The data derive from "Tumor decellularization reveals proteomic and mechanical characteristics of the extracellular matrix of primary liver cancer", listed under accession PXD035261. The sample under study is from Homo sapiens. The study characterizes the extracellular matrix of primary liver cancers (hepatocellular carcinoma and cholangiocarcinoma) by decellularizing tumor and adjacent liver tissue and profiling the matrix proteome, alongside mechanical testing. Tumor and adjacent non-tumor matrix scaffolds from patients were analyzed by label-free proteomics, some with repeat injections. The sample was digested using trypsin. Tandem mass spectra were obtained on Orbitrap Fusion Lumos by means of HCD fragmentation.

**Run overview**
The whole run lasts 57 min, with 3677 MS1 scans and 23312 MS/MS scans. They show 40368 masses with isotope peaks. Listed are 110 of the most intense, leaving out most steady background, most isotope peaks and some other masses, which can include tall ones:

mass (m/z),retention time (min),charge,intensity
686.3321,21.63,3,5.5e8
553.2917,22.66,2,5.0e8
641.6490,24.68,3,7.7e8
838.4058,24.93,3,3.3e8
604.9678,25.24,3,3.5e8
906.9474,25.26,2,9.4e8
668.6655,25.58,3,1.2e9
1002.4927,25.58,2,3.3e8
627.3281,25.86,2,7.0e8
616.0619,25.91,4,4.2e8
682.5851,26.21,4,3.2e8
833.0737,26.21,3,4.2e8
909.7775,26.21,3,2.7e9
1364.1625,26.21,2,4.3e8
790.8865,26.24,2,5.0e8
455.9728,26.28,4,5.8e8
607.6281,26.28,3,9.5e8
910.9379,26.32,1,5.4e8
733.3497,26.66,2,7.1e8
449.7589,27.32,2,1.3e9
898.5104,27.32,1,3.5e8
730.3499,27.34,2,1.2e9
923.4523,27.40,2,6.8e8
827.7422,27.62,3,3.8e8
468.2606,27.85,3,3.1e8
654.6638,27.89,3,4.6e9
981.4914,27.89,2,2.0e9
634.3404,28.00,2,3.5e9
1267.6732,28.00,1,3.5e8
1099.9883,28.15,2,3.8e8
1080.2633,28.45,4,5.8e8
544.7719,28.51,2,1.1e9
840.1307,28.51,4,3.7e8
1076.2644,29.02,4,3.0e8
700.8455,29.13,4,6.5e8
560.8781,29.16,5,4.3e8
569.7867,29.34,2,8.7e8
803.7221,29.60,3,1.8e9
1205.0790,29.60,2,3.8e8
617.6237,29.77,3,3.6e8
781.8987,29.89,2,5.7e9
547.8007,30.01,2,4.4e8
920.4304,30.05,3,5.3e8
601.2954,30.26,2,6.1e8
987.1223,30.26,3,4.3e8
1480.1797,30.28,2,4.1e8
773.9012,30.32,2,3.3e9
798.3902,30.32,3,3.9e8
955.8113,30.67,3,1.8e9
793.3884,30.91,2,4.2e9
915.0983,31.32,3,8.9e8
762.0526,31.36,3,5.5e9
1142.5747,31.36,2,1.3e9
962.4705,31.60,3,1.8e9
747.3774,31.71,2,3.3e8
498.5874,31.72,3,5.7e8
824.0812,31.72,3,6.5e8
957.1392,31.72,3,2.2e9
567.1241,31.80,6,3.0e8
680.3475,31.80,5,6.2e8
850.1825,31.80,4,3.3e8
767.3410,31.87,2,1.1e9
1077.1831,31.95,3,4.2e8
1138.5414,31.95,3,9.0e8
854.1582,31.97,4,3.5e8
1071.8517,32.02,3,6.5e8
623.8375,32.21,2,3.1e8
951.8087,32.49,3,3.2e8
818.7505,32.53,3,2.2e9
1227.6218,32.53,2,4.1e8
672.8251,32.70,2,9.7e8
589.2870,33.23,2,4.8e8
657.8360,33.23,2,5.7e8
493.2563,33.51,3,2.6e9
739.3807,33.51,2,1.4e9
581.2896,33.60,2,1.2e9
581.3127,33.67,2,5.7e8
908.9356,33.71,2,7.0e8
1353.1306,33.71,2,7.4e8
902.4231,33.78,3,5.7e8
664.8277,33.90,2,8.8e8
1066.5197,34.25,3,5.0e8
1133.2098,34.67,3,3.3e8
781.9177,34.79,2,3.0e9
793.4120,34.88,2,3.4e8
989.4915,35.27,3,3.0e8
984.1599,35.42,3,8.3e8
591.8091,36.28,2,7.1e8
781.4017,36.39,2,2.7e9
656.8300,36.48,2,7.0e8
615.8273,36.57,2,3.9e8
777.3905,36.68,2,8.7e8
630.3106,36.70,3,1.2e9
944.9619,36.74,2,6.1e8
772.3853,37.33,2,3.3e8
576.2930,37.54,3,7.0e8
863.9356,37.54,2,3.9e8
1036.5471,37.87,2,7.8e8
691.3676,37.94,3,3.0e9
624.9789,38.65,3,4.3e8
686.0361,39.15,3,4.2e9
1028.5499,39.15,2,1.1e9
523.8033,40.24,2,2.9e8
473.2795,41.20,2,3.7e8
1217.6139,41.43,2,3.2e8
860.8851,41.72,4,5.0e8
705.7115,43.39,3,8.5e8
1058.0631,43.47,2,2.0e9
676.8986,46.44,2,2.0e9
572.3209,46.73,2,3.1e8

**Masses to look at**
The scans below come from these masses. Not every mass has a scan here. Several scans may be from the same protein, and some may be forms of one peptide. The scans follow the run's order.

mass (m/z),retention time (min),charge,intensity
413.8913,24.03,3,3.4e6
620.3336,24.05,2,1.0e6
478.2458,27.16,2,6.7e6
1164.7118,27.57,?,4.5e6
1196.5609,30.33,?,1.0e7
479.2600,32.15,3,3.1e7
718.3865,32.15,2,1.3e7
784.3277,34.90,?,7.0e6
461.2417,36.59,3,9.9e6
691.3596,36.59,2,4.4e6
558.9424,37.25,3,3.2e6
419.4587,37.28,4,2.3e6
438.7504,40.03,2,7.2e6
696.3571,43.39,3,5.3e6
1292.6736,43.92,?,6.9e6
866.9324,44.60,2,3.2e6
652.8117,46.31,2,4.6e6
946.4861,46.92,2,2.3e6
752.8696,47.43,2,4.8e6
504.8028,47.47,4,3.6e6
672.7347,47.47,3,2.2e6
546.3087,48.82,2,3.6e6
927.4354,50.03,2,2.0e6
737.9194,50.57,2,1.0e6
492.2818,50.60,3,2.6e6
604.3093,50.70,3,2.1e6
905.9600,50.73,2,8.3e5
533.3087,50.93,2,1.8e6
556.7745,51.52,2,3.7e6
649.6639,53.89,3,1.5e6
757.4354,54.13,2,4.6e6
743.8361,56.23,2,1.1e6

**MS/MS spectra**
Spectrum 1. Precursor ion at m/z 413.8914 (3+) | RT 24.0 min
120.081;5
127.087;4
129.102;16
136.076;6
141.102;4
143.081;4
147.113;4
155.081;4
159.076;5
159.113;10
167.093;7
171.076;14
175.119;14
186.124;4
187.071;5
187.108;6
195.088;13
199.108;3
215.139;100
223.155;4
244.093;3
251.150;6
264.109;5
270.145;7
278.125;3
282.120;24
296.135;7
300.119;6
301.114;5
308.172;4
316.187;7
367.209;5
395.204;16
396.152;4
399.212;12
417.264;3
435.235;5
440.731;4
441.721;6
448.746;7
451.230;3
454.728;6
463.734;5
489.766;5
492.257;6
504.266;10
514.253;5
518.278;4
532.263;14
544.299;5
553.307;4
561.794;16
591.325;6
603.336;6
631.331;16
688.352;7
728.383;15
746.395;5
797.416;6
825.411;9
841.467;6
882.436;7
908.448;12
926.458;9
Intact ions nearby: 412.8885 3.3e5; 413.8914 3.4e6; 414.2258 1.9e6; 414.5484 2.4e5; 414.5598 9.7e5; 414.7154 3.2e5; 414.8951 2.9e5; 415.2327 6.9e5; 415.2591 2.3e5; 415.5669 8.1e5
Candidates:
1) VSGHLHVGHTPV (prob. 99%)
From: Nidogen-2 (NID2, Q14112)
Ions assigned:
215.14: y2+
316.19: y3+
746.40: y7+
187.11: b2+
631.33: b6+
561.79: b11++
435.24: y4-H2O+
492.26: y5-H2O+
591.33: y6-H2O+
728.38: y7-H2O+
841.47: y8-H2O+
489.77: y9-H2O++
518.28: y10-H2O++
504.27: b10-H2O++
159.11: a2+
603.34: a6+
264.11: int SGH-H2O
278.13: int GHT-H2O
282.12: int SGH
296.14: int GHT
308.17: int GHL
395.20: int SGHL

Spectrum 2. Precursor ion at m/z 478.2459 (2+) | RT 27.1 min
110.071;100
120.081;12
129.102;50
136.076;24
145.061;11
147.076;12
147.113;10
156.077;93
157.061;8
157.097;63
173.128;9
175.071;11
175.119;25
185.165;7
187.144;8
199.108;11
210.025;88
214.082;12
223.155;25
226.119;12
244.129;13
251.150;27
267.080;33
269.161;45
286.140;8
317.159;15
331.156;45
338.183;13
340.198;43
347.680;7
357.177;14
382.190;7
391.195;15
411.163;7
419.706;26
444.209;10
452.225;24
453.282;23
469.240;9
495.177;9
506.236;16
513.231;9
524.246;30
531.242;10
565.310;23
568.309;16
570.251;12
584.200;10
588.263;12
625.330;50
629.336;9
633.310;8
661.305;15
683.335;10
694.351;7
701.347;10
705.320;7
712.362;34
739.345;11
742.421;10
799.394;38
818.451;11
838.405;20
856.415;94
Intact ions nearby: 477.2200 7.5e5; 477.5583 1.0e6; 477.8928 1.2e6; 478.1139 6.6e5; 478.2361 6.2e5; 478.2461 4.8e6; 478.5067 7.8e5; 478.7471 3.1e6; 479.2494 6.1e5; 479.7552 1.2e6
Candidates:
1) VGSSGDIALH (prob. 99%)
From: Galectin-4 (LGALS4, P56470)
Ions assigned:
156.08: y1+
269.16: y2+
340.20: y3+
453.28: y4+
568.31: y5+
625.33: y6+
712.36: y7+
799.39: y8+
856.42: y9+
157.10: b2+
244.13: b3+
251.15: y2-H2O+
694.35: y7-H2O+
347.68: y7-H2O++
391.20: y8-H2O++
838.41: y9-H2O+
419.71: y9-H2O++
226.12: b3-H2O+
129.10: a2+
469.24: precursor-H2O++
145.06: int GS
147.08: int SS-CO
157.06: int SS-H2O
175.07: int SS
286.14: int GDI
357.18: int GDIA
110.07: immonium H

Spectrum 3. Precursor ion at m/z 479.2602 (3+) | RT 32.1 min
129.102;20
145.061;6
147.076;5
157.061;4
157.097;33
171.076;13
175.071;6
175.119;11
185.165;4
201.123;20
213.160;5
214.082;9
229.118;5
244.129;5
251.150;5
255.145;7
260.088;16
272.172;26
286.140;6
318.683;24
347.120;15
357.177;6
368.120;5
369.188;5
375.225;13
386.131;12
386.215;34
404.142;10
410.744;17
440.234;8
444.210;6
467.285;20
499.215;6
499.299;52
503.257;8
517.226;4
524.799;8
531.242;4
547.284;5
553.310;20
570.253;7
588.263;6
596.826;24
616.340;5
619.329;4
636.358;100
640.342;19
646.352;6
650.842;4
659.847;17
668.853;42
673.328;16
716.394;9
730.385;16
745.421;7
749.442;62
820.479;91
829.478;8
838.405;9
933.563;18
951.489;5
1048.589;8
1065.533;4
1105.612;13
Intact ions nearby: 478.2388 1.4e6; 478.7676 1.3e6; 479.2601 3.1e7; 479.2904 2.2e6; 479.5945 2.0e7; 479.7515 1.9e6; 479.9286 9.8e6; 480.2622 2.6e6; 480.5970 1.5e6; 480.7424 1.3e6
Relative to scan 2, this peptide measures about 480.28 Da heavier. Recurring here: that scan's b2+ and b3+. Moved by the same mass: that scan's y1+ to 636.36 (y5+ here), y2+ to 749.44 (y6+ here), y3+ to 820.48 (y7+ here), y4+ to 933.56 (y8+ here), y5+ to 1048.59 (y9+ here).
Candidates:
1) VGSSGDIALHINPR (prob. 99%)
From: Galectin-4 (LGALS4, P56470)
Ions assigned:
175.12: y1+
272.17: y2+
386.22: y3+
499.30: y4+
636.36: y5+
318.68: y5++
749.44: y6+
375.23: y6++
820.48: y7+
410.74: y7++
933.56: y8+
467.29: y8++
1048.59: y9+
524.80: y9++
1105.61: y10+
553.31: y10++
596.83: y11++
640.34: y12++
668.85: y13++
157.10: b2+
244.13: b3+
255.15: y2-NH3+
369.19: y3-NH3+
619.33: y5-NH3+
659.85: y13-H2O++
129.10: a2+
145.06: int GS
147.08: int SS-CO
157.06: int SS-H2O
175.07: int SS
201.12: int DI-CO
229.12: int DI
251.15: int LH
260.09: int SGD
286.14: int GDI
347.12: int SSGD
357.18: int GDIA

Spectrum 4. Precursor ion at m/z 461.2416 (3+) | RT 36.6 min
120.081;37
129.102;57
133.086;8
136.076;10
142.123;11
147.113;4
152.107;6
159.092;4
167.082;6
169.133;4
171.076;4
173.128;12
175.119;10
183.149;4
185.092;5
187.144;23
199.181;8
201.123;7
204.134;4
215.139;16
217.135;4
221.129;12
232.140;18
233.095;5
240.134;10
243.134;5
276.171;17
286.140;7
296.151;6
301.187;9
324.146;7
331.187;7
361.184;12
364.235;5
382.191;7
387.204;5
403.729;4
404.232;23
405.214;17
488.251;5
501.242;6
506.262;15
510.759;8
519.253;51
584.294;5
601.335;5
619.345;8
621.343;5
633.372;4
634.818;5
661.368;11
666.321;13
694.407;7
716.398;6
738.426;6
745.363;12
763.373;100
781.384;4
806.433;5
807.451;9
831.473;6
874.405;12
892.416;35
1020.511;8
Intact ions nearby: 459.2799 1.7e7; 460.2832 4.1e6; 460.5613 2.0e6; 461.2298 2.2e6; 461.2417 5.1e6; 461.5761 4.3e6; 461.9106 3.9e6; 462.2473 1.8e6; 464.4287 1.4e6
Candidates:
1) LTFKEPFGTEGR (prob. 99%)
From: Glucose-6-phosphate 1-dehydrogenase (G6PD, P11413)
Ions assigned:
175.12: y1+
232.14: y2+
361.18: y3+
519.25: y5+
666.32: y6+
763.37: y7+
382.19: y7++
892.42: y8+
1020.51: y9+
510.76: y9++
584.29: y10++
634.82: y11++
215.14: b2+
619.35: b5+
716.40: b6+
501.24: y5-H2O+
745.36: y7-H2O+
874.41: y8-H2O+
601.34: b5-H2O+
187.14: a2+
276.17: int FK
387.20: int FKE-H2O
405.21: int FKE
506.26: int TFKE
120.08: immonium F

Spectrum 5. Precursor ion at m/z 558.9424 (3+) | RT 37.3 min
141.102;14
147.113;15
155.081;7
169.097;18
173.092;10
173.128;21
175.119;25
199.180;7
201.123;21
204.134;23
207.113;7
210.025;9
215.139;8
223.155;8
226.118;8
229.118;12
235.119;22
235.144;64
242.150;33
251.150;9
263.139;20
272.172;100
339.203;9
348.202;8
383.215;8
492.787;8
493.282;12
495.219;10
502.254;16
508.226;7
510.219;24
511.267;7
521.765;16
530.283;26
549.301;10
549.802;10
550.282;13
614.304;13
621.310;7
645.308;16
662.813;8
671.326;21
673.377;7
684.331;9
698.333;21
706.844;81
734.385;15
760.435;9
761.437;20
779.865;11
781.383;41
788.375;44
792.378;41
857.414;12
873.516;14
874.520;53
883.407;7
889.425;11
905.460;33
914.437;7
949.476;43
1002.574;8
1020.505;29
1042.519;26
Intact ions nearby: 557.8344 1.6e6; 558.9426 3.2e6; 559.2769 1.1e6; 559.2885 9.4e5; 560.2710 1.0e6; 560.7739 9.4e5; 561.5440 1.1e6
Candidates:
1) VYANGQHLFDFAHR (prob. 99%)
From: Galectin-4 (LGALS4, P56470)
Ions assigned:
175.12: y1+
383.22: y3+
530.28: y4+
645.31: y5+
792.38: y6+
905.46: y7+
1042.52: y8+
521.77: y8++
614.30: y10++
671.33: y11++
706.84: y12++
788.38: y13++
263.14: b2+
662.81: y11-NH3++
698.33: y12-NH3++
779.87: y13-NH3++
235.14: a2+

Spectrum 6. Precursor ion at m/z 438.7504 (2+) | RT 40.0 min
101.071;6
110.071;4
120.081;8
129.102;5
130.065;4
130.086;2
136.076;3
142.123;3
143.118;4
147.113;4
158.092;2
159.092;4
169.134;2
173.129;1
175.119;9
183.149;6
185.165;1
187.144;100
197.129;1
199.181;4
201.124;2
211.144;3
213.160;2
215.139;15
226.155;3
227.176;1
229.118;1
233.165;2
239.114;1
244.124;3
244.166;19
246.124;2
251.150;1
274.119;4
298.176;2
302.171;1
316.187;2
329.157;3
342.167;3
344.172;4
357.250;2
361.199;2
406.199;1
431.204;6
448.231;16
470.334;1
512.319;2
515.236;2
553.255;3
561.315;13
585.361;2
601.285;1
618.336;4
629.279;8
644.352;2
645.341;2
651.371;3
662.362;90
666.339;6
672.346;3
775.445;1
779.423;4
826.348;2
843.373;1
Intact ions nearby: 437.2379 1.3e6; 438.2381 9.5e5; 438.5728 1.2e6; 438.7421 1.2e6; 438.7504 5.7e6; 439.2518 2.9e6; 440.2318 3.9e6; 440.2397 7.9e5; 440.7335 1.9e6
Candidates:
1) TLTSWLR (prob. 80%)
2) none of these (prob. 20%)
From: Dehydrodolichyl diphosphate synthase complex subunit NUS1 (NUS1, Q96E22), if the peptide is right
Ions assigned:
175.12: y1+
561.32: y4+
662.36: y5+
775.45: y6+
215.14: b2+
316.19: b3+
158.09: y1-NH3+
644.35: y5-H2O+
645.34: y5-NH3+
197.13: b2-H2O+
298.18: b3-H2O+
187.14: a2+
246.12: int SW-CO
274.12: int SW
302.17: int LTS
159.09: immonium W

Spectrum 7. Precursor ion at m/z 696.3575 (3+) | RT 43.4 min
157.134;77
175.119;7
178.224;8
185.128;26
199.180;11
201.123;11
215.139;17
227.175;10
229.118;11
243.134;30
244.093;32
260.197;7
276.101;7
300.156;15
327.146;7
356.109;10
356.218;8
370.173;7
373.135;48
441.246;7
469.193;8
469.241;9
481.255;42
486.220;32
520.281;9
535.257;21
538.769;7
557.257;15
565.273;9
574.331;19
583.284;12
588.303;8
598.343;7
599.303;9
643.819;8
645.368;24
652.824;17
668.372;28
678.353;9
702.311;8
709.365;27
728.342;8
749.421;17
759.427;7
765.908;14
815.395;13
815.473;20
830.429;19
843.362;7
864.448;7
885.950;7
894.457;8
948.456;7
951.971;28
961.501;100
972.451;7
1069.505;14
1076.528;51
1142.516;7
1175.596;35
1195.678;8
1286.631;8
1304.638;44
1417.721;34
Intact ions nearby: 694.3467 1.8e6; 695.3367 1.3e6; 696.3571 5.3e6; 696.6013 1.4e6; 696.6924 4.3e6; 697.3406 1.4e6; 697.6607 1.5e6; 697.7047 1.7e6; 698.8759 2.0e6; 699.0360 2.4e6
Candidates:
1) ALDQEIIEVDPDTKEMLK (prob. 99%)
From: Small ribosomal subunit protein eS17 (RPS17, P08708)
Ions assigned:
260.20: y2+
520.28: y4+
749.42: y6+
864.45: y7+
961.50: y8+
481.26: y8++
1076.53: y9+
538.77: y9++
1175.60: y10+
588.30: y10++
1304.64: y11+
652.82: y11++
1417.72: y12+
709.37: y12++
765.91: y13++
830.43: y14++
894.46: y15++
951.97: y16++
185.13: b2+
300.16: b3+
557.26: b5+
1286.63: y11-H2O+
643.82: y11-H2O++
885.95: y15-NH3++
157.13: a2+
199.18: int II-CO
201.12: int LD-CO
215.14: int EI-CO
227.18: int II
229.12: int LD
243.13: int EI
244.09: int DQ
356.22: int EII
373.14: int DQE
486.22: int LDQE
702.31: int PDTKEM

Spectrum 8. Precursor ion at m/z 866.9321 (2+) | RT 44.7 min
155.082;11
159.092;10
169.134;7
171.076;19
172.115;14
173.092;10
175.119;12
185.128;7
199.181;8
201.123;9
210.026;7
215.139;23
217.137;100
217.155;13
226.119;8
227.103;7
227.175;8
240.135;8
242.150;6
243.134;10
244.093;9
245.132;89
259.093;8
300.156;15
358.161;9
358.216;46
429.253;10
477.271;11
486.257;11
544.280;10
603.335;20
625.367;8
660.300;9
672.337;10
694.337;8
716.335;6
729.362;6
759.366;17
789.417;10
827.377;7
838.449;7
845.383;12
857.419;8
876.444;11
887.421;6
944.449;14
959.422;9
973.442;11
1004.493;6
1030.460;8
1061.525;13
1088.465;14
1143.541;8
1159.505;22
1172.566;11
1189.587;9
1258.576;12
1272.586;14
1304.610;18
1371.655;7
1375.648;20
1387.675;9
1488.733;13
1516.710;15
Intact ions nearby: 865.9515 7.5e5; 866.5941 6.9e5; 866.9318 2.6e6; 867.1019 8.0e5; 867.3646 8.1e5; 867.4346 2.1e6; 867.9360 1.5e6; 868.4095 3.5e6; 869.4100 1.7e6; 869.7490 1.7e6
Candidates:
1) MLLADQGQSWKEEVV (prob. 99%)
From: Glutathione S-transferase P (GSTP1, P09211)
Ions assigned:
217.16: y2+
603.34: y5+
789.42: y6+
876.44: y7+
1061.53: y9+
1189.59: y10+
1304.61: y11+
1375.65: y12+
1488.73: y13+
245.13: b2+
358.22: b3+
429.25: b4+
544.28: b5+
672.34: b6+
729.36: b7+
857.42: b8+
944.45: b9+
1387.68: b12+
694.34: b12++
1516.71: b13+
1172.57: y10-NH3+
217.14: a2+
185.13: int LA
199.18: int LL-CO
227.18: int LL
244.09: int DQ
259.09: int EE
300.16: int LAD
358.16: int EEV
486.26: int KEEV
159.09: immonium W

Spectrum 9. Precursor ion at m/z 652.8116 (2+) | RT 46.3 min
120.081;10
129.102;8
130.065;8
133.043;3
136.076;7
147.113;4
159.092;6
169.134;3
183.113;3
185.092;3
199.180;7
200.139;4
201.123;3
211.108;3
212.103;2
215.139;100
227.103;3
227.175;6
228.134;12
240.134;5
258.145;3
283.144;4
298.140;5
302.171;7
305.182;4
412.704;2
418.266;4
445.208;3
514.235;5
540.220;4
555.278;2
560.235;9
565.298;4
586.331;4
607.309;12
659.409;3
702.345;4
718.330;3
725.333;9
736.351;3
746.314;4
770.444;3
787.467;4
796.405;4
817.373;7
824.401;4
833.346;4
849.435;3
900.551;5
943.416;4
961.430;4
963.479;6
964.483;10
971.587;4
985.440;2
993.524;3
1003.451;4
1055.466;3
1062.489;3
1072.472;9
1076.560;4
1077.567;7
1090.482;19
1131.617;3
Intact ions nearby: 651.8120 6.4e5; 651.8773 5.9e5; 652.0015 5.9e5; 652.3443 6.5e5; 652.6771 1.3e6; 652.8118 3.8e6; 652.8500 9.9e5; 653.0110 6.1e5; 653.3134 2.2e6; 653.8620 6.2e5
Candidates:
1) KEPEAFDWSPV (prob. 99%)
From: Nicotinamide N-methyltransferase (NNMT, P40261)
Ions assigned:
215.14: y2+
302.17: y3+
258.15: b2+
555.28: b5+
702.35: b6+
817.37: b7+
1003.45: b8+
1090.48: b9+
240.13: b2-H2O+
985.44: b8-H2O+
1072.47: b9-H2O+
1062.49: a9+
185.09: int SP
227.10: int EP
298.14: int PEA
445.21: int PEAF
560.24: int PEAFD
746.31: int PEAFDW
120.08: immonium F
159.09: immonium W

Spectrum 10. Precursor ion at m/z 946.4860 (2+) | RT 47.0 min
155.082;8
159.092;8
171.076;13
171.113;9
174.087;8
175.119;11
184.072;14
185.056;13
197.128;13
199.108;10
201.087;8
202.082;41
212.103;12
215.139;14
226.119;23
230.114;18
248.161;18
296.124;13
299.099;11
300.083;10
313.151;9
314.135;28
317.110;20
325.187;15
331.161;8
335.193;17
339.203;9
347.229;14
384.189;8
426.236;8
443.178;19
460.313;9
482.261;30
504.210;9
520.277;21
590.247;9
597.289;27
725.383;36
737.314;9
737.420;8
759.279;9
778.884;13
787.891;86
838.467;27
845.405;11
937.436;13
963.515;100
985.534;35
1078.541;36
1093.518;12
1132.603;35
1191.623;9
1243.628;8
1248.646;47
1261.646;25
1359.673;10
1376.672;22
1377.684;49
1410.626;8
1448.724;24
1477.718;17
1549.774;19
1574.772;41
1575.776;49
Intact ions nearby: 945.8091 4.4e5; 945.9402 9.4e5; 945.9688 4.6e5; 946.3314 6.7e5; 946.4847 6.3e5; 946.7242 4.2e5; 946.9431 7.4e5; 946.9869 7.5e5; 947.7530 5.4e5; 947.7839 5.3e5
Candidates:
1) ITQTAEGLDPENYLSIK (prob. 99%)
From: Nidogen-2 (NID2, Q14112)
Ions assigned:
347.23: y3+
460.31: y4+
737.42: y6+
963.52: y8+
482.26: y8++
1078.54: y9+
1191.62: y10+
1248.65: y11+
1377.68: y12+
1448.72: y13+
1549.77: y14+
215.14: b2+
1359.67: y12-H2O+
197.13: b2-H2O+
325.19: b3-H2O+
426.24: b4-H2O+
313.15: int TQT-H2O
331.16: int TQT
504.21: int PENY

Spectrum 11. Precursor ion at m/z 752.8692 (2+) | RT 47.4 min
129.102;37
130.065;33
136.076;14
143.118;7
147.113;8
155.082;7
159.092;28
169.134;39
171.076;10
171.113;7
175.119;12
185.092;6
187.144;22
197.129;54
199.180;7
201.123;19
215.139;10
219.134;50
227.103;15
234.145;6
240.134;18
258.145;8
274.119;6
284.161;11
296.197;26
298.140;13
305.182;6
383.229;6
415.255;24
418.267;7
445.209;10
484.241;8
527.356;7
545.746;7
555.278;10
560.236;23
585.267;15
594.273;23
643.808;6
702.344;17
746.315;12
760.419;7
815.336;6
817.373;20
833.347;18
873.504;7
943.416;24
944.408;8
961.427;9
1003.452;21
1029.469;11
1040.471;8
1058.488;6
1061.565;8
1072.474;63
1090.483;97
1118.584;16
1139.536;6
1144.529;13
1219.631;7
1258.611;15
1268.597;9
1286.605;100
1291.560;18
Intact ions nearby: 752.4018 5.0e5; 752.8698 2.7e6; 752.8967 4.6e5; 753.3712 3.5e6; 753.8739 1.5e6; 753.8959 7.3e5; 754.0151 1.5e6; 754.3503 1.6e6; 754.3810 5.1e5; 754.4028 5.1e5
Relative to scan 9, the neutral mass is about 200.12 Da heavier. Shared peaks include that scan's b2+, b5+, b6+, b7+, b8+ and b9+. Shifted by that mass: that scan's y2+ to 415.26 (y4+ here).
Candidates:
1) KEPEAFDWSPVVT (prob. 99%)
From: Nicotinamide N-methyltransferase (NNMT, P40261)
Ions assigned:
219.13: y2+
415.26: y4+
258.15: b2+
484.24: b4+
555.28: b5+
702.34: b6+
817.37: b7+
1003.45: b8+
1090.48: b9+
545.75: b9++
594.27: b10++
1286.61: b11+
643.81: b11++
201.12: y2-H2O+
240.13: b2-H2O+
1072.47: b9-H2O+
585.27: b10-H2O++
1268.60: b11-H2O+
1258.61: a11+
169.13: int PV-CO
185.09: int SP
197.13: int PV
227.10: int EP
274.12: int WS
284.16: int SPV
296.20: int PVV
298.14: int PEA
383.23: int SPVV
445.21: int PEAF
560.24: int PEAFD
746.32: int PEAFDW
159.09: immonium W

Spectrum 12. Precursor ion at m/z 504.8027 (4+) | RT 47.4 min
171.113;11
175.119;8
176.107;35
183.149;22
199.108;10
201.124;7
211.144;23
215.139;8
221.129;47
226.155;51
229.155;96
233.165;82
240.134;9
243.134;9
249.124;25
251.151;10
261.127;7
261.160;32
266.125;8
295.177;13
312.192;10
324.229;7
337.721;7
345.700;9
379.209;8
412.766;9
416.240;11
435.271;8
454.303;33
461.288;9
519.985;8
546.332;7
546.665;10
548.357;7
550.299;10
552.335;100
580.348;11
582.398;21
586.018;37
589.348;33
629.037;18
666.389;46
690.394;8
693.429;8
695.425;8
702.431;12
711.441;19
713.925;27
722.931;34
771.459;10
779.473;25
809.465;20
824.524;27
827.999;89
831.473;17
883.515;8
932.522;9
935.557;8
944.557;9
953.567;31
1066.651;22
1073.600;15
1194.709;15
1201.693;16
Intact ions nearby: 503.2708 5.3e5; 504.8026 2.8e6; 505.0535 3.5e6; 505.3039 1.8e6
Candidates:
1) IFTPLLHQIELEKPKPI (prob. 99%)
From: Glucose-6-phosphate 1-dehydrogenase (G6PD, P11413)
Ions assigned:
229.16: y2+
454.30: y4+
582.40: y5+
711.44: y6+
824.52: y7+
412.77: y7++
953.57: y8+
1066.65: y9+
1194.71: y10+
666.39: y11++
722.93: y12++
779.47: y13++
519.99: y13+++
828.00: y14++
552.34: y14+++
586.02: y15+++
261.16: b2+
629.04: b16+++
211.14: y2-H2O+
693.43: y6-H2O+
935.56: y8-H2O+
589.35: y10-NH3++
713.93: y12-H2O++
233.17: a2+
171.11: int TP-CO
199.11: int TP
215.14: int IE-CO
221.13: int FT-CO
226.16: int KP
243.13: int IE
249.12: int FT
251.15: int LH
266.13: int HQ
312.19: int TPL
324.23: int PLL
379.21: int LHQ
461.29: int PLLH
702.43: int PLLHQI

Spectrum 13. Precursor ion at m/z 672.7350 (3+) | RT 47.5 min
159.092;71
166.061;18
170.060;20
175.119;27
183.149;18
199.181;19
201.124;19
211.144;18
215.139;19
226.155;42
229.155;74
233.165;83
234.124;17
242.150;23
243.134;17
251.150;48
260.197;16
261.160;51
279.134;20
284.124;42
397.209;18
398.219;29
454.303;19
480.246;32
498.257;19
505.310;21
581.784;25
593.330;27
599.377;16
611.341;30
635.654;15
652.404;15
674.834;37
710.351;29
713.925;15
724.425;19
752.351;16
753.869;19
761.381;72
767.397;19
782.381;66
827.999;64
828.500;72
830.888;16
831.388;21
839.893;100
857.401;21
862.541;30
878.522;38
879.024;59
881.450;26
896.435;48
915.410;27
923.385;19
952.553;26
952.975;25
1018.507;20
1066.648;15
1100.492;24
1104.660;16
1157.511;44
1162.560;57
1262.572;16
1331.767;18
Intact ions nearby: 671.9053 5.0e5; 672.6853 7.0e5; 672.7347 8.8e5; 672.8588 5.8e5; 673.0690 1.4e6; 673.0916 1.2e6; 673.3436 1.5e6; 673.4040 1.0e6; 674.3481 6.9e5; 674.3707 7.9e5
The same neutral mass as scan 12, at another charge and at about the same time. Recurring here: scan 12's b2+, y2+, y4+, y9+ and y14++.
Candidates:
1) IFTPLLHQIELEKPKPI (prob. 90%)
From: Glucose-6-phosphate 1-dehydrogenase (G6PD, P11413)
Ions assigned:
229.16: y2+
454.30: y4+
1066.65: y9+
1331.77: y11+
828.00: y14++
878.52: y15++
261.16: b2+
211.14: y2-H2O+
713.93: y12-H2O++
233.17: a2+
828.50: y14++ M+1
879.02: y15++ M+1

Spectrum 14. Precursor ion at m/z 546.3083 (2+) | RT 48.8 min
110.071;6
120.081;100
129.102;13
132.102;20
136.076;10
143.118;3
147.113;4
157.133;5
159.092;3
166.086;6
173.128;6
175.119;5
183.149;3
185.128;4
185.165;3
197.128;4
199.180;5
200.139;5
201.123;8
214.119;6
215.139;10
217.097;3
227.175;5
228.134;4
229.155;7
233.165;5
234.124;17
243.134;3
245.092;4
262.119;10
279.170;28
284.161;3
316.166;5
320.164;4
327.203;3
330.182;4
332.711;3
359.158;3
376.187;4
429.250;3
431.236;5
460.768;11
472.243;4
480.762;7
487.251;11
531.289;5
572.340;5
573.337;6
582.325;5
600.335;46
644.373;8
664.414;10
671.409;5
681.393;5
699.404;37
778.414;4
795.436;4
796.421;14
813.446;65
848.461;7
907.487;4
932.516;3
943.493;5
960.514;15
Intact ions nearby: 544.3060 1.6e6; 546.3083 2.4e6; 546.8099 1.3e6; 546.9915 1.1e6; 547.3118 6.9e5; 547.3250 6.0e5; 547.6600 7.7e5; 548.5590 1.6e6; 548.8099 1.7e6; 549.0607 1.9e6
Candidates:
1) KAGTELVNFL (prob. 99%)
From: Apolipoprotein A-II (APOA2, P02652)
Ions assigned:
132.10: y1+
279.17: y2+
200.14: b2+
487.25: b5+
600.34: b6+
699.40: b7+
813.45: b8+
960.51: b9+
480.76: b9++
376.19: y3-NH3+
582.33: b6-H2O+
681.39: b7-H2O+
795.44: b8-H2O+
796.42: b8-NH3+
943.49: b9-NH3+
472.24: b9-NH3++
572.34: a6+
671.41: a7+
932.52: a9+
214.12: int VN
215.14: int EL-CO
234.12: int NF-CO
243.13: int EL
262.12: int NF
327.20: int LVN
359.16: int AGTE
120.08: immonium F

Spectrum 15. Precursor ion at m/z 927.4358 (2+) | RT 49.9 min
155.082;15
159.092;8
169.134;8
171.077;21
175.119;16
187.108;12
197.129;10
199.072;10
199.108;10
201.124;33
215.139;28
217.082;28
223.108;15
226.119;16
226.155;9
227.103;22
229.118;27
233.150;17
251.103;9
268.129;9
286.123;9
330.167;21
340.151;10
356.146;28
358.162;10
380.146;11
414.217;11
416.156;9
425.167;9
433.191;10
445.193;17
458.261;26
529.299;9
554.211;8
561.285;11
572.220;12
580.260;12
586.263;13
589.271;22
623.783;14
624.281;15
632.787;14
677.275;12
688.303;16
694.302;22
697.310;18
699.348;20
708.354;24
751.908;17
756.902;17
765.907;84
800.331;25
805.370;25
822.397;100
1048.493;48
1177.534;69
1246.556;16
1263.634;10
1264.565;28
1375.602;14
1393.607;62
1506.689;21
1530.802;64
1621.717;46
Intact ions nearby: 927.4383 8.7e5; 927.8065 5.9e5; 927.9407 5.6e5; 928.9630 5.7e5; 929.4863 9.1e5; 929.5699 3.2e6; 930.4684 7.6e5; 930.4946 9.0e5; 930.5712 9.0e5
Candidates:
1) KPGMFFNPEESELDLT (prob. 99%)
From: Glucose-6-phosphate 1-dehydrogenase (G6PD, P11413)
Ions assigned:
233.15: y2+
226.16: b2+
414.22: b4+
561.29: b5+
708.35: b6+
822.40: b7+
1048.49: b9+
1177.53: b10+
589.27: b10++
1264.57: b11+
632.79: b11++
1393.61: b12+
697.31: b12++
1506.69: b13+
1621.72: b14+
215.14: y2-H2O+
330.17: y3-H2O+
805.37: b7-NH3+
580.26: b10-H2O++
1246.56: b11-H2O+
623.78: b11-H2O++
1375.60: b12-H2O+
688.30: b12-H2O++
155.08: int PG
199.07: int ES-H2O
199.11: int PE-CO
201.12: int LD-CO
217.08: int ES
227.10: int PE
229.12: int LD
286.12: int PGM
340.15: int ELD-H2O
356.15: int PEE
358.16: int ELD
433.19: int PGMF
445.19: int SELD
572.22: int PEESE
694.30: int PGMFFN
624.28: b11-H2O++ M+1

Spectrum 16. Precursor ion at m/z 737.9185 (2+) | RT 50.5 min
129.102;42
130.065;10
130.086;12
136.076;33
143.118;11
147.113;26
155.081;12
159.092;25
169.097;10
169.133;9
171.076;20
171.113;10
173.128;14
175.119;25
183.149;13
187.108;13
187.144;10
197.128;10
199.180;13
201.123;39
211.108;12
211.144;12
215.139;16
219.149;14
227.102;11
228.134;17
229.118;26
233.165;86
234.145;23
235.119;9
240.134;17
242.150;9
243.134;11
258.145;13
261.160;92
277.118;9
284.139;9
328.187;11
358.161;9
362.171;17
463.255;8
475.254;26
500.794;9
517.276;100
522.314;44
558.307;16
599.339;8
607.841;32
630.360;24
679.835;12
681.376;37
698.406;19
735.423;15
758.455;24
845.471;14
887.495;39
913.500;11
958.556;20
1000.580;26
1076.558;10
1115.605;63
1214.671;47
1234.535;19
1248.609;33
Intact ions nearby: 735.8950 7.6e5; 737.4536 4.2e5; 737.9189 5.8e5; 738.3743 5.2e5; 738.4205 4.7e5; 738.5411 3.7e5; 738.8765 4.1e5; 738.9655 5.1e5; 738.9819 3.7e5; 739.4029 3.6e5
Candidates:
1) IFVDIEKLPWSK (prob. 99%)
From: Glycogen phosphorylase, liver form (PYGL, P06737)
Ions assigned:
147.11: y1+
234.15: y2+
517.28: y4+
630.36: y5+
758.46: y6+
887.50: y7+
1000.58: y8+
500.79: y8++
1115.61: y9+
558.31: y9++
1214.67: y10+
607.84: y10++
681.38: y11++
261.16: b2+
475.25: b4+
845.47: b7+
958.56: b8+
129.10: y1-H2O+
130.09: y1-NH3+
233.17: a2+
183.15: int LP-CO
201.12: int DI-CO
211.14: int LP
215.14: int IE-CO
229.12: int DI
240.13: int EK-H2O
243.13: int IE
258.15: int EK
284.14: int PW
328.19: int VDI
358.16: int DIE
362.17: int FVD
159.09: immonium W

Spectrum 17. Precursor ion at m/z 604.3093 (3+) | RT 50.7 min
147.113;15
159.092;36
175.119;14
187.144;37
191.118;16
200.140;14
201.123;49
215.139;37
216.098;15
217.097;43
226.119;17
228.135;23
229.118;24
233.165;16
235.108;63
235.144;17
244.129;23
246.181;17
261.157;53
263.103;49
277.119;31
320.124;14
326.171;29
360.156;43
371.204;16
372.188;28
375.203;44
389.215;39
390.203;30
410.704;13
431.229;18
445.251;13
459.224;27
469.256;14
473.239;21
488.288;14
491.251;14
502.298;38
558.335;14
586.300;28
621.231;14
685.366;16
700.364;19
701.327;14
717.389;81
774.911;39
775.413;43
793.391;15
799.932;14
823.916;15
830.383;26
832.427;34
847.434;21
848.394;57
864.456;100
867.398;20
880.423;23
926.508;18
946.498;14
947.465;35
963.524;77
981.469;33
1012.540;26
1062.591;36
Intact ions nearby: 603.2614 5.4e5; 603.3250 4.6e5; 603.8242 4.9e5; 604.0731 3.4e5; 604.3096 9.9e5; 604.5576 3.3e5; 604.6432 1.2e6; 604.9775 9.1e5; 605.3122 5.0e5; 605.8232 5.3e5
Candidates:
1) FDGWDKVVFNTLQGGK (prob. 99%)
From: Galectin-4 (LGALS4, P56470)
Ions assigned:
147.11: y1+
261.16: y3+
389.22: y4+
502.30: y5+
717.39: y7+
864.46: y8+
963.52: y9+
1062.59: y10+
774.91: y14++
832.43: y15++
263.10: b2+
320.12: b3+
621.23: b5+
848.39: b7+
947.47: b8+
244.13: y3-NH3+
371.20: y4-H2O+
372.19: y4-NH3+
700.36: y7-NH3+
847.43: y8-NH3+
946.50: y9-NH3+
830.38: b7-H2O+
235.11: a2+
187.14: int TL-CO
215.14: int TL
216.10: int NT
159.09: immonium W
775.41: y14++ M+1

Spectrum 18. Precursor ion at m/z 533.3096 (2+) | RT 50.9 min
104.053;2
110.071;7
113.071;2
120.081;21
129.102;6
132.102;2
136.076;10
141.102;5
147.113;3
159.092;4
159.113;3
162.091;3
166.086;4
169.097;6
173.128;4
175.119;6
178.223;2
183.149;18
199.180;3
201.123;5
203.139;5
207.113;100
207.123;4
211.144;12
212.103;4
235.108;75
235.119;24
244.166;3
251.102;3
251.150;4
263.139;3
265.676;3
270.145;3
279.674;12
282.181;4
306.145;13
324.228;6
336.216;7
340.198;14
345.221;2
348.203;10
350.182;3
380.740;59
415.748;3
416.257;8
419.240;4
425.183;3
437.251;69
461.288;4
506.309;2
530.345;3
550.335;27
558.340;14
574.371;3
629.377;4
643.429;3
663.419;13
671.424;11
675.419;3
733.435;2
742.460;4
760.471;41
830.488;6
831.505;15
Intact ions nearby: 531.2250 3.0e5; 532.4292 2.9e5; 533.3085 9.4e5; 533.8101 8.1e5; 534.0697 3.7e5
Candidates:
1) SFAPILPHLA (prob. 99%)
From: Isoleucine--tRNA ligase, mitochondrial (IARS2, Q9NSE4)
Ions assigned:
203.14: y2+
340.20: y3+
437.25: y4+
550.34: y5+
663.42: y6+
760.47: y7+
380.74: y7++
831.51: y8+
416.26: y8++
235.11: b2+
306.15: b3+
419.24: y4-H2O+
207.11: a2+
141.10: int AP-CO
169.10: int AP
183.15: int PI-CO
207.12: int PH-CO
211.14: int PI
235.12: int PH
251.15: int HL
282.18: int API
324.23: int PIL
348.20: int LPH
461.29: int ILPH
558.34: int PILPH
671.42: int PILPHL
110.07: immonium H
120.08: immonium F

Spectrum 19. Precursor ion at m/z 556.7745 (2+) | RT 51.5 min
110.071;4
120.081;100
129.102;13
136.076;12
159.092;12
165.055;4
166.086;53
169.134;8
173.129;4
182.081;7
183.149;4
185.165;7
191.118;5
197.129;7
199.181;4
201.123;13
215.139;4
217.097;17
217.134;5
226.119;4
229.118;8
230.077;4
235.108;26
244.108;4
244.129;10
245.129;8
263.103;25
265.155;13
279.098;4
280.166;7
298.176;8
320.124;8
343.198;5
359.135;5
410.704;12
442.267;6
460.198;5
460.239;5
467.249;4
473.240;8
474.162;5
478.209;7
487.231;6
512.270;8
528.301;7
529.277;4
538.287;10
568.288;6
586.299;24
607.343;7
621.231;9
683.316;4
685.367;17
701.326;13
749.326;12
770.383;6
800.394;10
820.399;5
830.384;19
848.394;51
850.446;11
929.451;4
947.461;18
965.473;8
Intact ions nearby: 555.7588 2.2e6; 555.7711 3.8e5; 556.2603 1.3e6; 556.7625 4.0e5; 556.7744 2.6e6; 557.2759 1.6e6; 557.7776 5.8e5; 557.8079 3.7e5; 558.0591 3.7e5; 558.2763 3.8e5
Relative to scan 17, this peptide measures about 698.37 Da lighter. The peaks in common include scan 17's b2+, b3+, b5+, b7+ and b8+. Shifted by that mass: scan 17's y8+ to 166.09 (y1+ here), y9+ to 265.16 (y2+ here).
Candidates:
1) FDGWDKVVF (prob. 99%)
From: Galectin-4 (LGALS4, P56470)
Ions assigned:
166.09: y1+
265.16: y2+
607.34: y5+
850.45: y7+
965.47: y8+
263.10: b2+
320.12: b3+
621.23: b5+
749.33: b6+
848.39: b7+
947.46: b8+
830.38: b7-H2O+
929.45: b8-H2O+
235.11: a2+
820.40: a7+
244.11: int GW
244.13: int DK
343.20: int DKV
359.14: int DGW
442.27: int DKVV
474.16: int DGWD
487.23: int GWDK
529.28: int WDKV
120.08: immonium F
159.09: immonium W

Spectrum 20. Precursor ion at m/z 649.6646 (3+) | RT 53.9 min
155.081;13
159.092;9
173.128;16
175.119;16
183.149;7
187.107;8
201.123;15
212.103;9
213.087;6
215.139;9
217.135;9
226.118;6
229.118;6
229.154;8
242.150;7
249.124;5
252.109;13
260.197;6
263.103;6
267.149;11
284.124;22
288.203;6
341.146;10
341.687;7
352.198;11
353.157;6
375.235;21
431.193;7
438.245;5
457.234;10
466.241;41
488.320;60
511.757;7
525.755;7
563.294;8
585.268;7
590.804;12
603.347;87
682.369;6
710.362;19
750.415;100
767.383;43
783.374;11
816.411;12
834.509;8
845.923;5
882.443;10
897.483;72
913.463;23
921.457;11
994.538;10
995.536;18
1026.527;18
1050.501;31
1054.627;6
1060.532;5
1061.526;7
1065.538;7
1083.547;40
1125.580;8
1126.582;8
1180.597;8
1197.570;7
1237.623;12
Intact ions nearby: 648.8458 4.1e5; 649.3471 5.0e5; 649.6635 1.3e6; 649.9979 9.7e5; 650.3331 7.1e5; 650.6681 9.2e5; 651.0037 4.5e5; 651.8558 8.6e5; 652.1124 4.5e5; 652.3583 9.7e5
Candidates:
1) ITHNPFGPGQ[Deamidated]FFDLSIR (prob. 99%)
From: Galectin-4 (LGALS4, P56470)
Ions assigned:
175.12: y1+
288.20: y2+
375.24: y3+
488.32: y4+
603.35: y5+
750.42: y6+
897.48: y7+
1026.53: y8+
1083.55: y9+
1180.60: y10+
590.80: y10++
1237.62: y11+
215.14: b2+
352.20: b3+
466.24: b4+
563.29: b5+
710.36: b6+
767.38: b7+
921.46: b9+
1050.50: b10+
525.76: b10++
1197.57: b11+
1065.54: y9-H2O+
438.25: a4+
682.37: a6+
155.08: int GP
173.13: int LS-CO
201.12: int LS
212.10: int NP
229.12: int DL
252.11: int HN
263.10: int FD
284.12: int PGQ[Deamidated]
341.15: int GPGQ[Deamidated]
353.16: int THN
431.19: int PGQ[Deamidated]F
585.27: int PFGPGQ[Deamidated]

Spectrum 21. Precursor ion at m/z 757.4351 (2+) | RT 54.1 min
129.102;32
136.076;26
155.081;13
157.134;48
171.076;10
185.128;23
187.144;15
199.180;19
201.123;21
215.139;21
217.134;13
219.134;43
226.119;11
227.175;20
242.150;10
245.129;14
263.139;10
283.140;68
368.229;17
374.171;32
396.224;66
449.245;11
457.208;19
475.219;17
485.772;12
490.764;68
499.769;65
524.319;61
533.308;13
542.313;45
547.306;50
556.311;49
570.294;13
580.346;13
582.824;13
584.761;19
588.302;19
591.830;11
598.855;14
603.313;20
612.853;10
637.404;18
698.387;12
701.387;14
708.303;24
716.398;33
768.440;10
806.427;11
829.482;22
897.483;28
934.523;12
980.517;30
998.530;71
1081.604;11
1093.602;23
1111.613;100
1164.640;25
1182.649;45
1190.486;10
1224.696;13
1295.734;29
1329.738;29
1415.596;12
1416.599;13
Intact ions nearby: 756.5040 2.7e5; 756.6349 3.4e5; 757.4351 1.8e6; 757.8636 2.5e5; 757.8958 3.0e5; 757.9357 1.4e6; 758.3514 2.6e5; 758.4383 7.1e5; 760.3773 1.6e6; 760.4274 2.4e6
Candidates:
1) ALPGQLKPFETLLS (prob. 90%)
From: Glutathione S-transferase P (GSTP1, P09211)
Ions assigned:
219.13: y2+
806.43: y7+
934.52: y8+
1329.74: y12+
185.13: b2+
580.35: b6+
1081.60: b10+
1182.65: b11+
591.83: b11++
1295.73: b12+
201.12: y2-H2O+
449.25: b5-H2O+
1164.64: b11-H2O+
582.82: b11-H2O++
157.13: a2+
283.14: int PGQ
374.17: int PFE
396.22: int LPGQ
475.22: int PFET
524.32: int PGQLK
588.30: int PFETL
701.39: int PFETLL

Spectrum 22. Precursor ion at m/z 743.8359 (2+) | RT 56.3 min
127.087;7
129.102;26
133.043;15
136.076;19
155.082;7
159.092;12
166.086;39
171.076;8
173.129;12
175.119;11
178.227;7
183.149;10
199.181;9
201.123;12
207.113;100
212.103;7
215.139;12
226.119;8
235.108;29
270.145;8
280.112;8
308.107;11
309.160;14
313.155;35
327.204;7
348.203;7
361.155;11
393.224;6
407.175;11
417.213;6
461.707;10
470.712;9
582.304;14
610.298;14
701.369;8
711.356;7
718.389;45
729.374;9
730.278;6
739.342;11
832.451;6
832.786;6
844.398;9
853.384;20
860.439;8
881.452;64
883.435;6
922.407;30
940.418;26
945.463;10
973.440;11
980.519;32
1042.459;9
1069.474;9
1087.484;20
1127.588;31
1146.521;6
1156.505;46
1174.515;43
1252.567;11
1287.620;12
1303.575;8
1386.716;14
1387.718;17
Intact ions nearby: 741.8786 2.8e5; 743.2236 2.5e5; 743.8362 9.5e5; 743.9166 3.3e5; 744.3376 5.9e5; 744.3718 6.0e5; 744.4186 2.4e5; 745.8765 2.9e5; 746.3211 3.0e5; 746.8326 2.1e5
Candidates:
1) SFPLHFDENSFF (prob. 99%)
From: ERO1-like protein alpha (ERO1A, Q96HE7)
Ions assigned:
166.09: y1+
313.16: y2+
1252.57: y10+
235.11: b2+
582.30: b5+
729.37: b6+
844.40: b7+
973.44: b8+
1087.48: b9+
1174.52: b10+
711.36: b6-H2O+
1069.47: b9-H2O+
1156.51: b10-H2O+
1303.58: b11-H2O+
207.11: a2+
1146.52: a10+
348.20: int PLH
610.30: int PLHFD
739.34: int PLHFDE

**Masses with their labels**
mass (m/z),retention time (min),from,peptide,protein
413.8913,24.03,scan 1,VSGHLHVGHTPV,NID2
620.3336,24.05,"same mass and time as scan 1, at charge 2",VSGHLHVGHTPV,NID2
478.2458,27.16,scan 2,VGSSGDIALH,LGALS4
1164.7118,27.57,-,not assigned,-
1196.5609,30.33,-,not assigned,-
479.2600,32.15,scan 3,VGSSGDIALHINPR,LGALS4
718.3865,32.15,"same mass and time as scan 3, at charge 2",VGSSGDIALHINPR,LGALS4
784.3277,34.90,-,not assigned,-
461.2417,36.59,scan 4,LTFKEPFGTEGR,G6PD
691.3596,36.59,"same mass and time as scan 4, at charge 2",LTFKEPFGTEGR,G6PD
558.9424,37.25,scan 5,VYANGQHLFDFAHR,LGALS4
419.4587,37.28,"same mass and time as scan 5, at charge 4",VYANGQHLFDFAHR,LGALS4
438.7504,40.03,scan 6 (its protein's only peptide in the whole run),TLTSWLR (uncertain),"NUS1, if the peptide is right (rests on one peptide)"
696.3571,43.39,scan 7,ALDQEIIEVDPDTKEMLK,RPS17
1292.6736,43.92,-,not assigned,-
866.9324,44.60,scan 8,MLLADQGQSWKEEVV,GSTP1
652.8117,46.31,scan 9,KEPEAFDWSPV,NNMT
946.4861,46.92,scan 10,ITQTAEGLDPENYLSIK,NID2
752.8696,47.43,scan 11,KEPEAFDWSPVVT,NNMT
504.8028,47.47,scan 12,IFTPLLHQIELEKPKPI,G6PD
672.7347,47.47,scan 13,IFTPLLHQIELEKPKPI,G6PD
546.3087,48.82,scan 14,KAGTELVNFL,APOA2
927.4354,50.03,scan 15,KPGMFFNPEESELDLT,G6PD
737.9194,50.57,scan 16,IFVDIEKLPWSK,PYGL
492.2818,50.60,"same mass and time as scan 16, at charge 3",IFVDIEKLPWSK,PYGL
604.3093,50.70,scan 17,FDGWDKVVFNTLQGGK,LGALS4
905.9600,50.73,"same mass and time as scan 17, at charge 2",FDGWDKVVFNTLQGGK,LGALS4
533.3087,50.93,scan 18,SFAPILPHLA,IARS2
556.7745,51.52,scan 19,FDGWDKVVF,LGALS4
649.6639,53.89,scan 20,ITHNPFGPGQ[Deamidated]FFDLSIR,LGALS4
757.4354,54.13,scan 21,ALPGQLKPFETLLS,GSTP1
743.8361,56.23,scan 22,SFPLHFDENSFF,ERO1A

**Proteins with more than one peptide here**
- Scans 1 and 10: 2 peptides of Nidogen-2 (NID2, Q14112). These scans cover residues 536-547 and 629-645 of its 1375 residues.
- Scans 2, 3, 5, 17, 19 and 20: 6 peptides of Galectin-4 (LGALS4, P56470). These scans cover residues 68-83, 227-240, 263-279 and 287-300 of its 323 residues.
- Scans 4, 12, 13 and 15: 3 peptides of Glucose-6-phosphate 1-dehydrogenase (G6PD, P11413). These scans cover residues 235-246, 408-423 and 464-480 of its 515 residues.
- Scans 8 and 21: 2 peptides of Glutathione S-transferase P (GSTP1, P09211). These scans cover residues 20-34 and 122-135 of its 210 residues.
- Scans 9 and 11: 2 peptides of Nicotinamide N-methyltransferase (NNMT, P40261). These scans cover residues 100-112 of its 264 residues.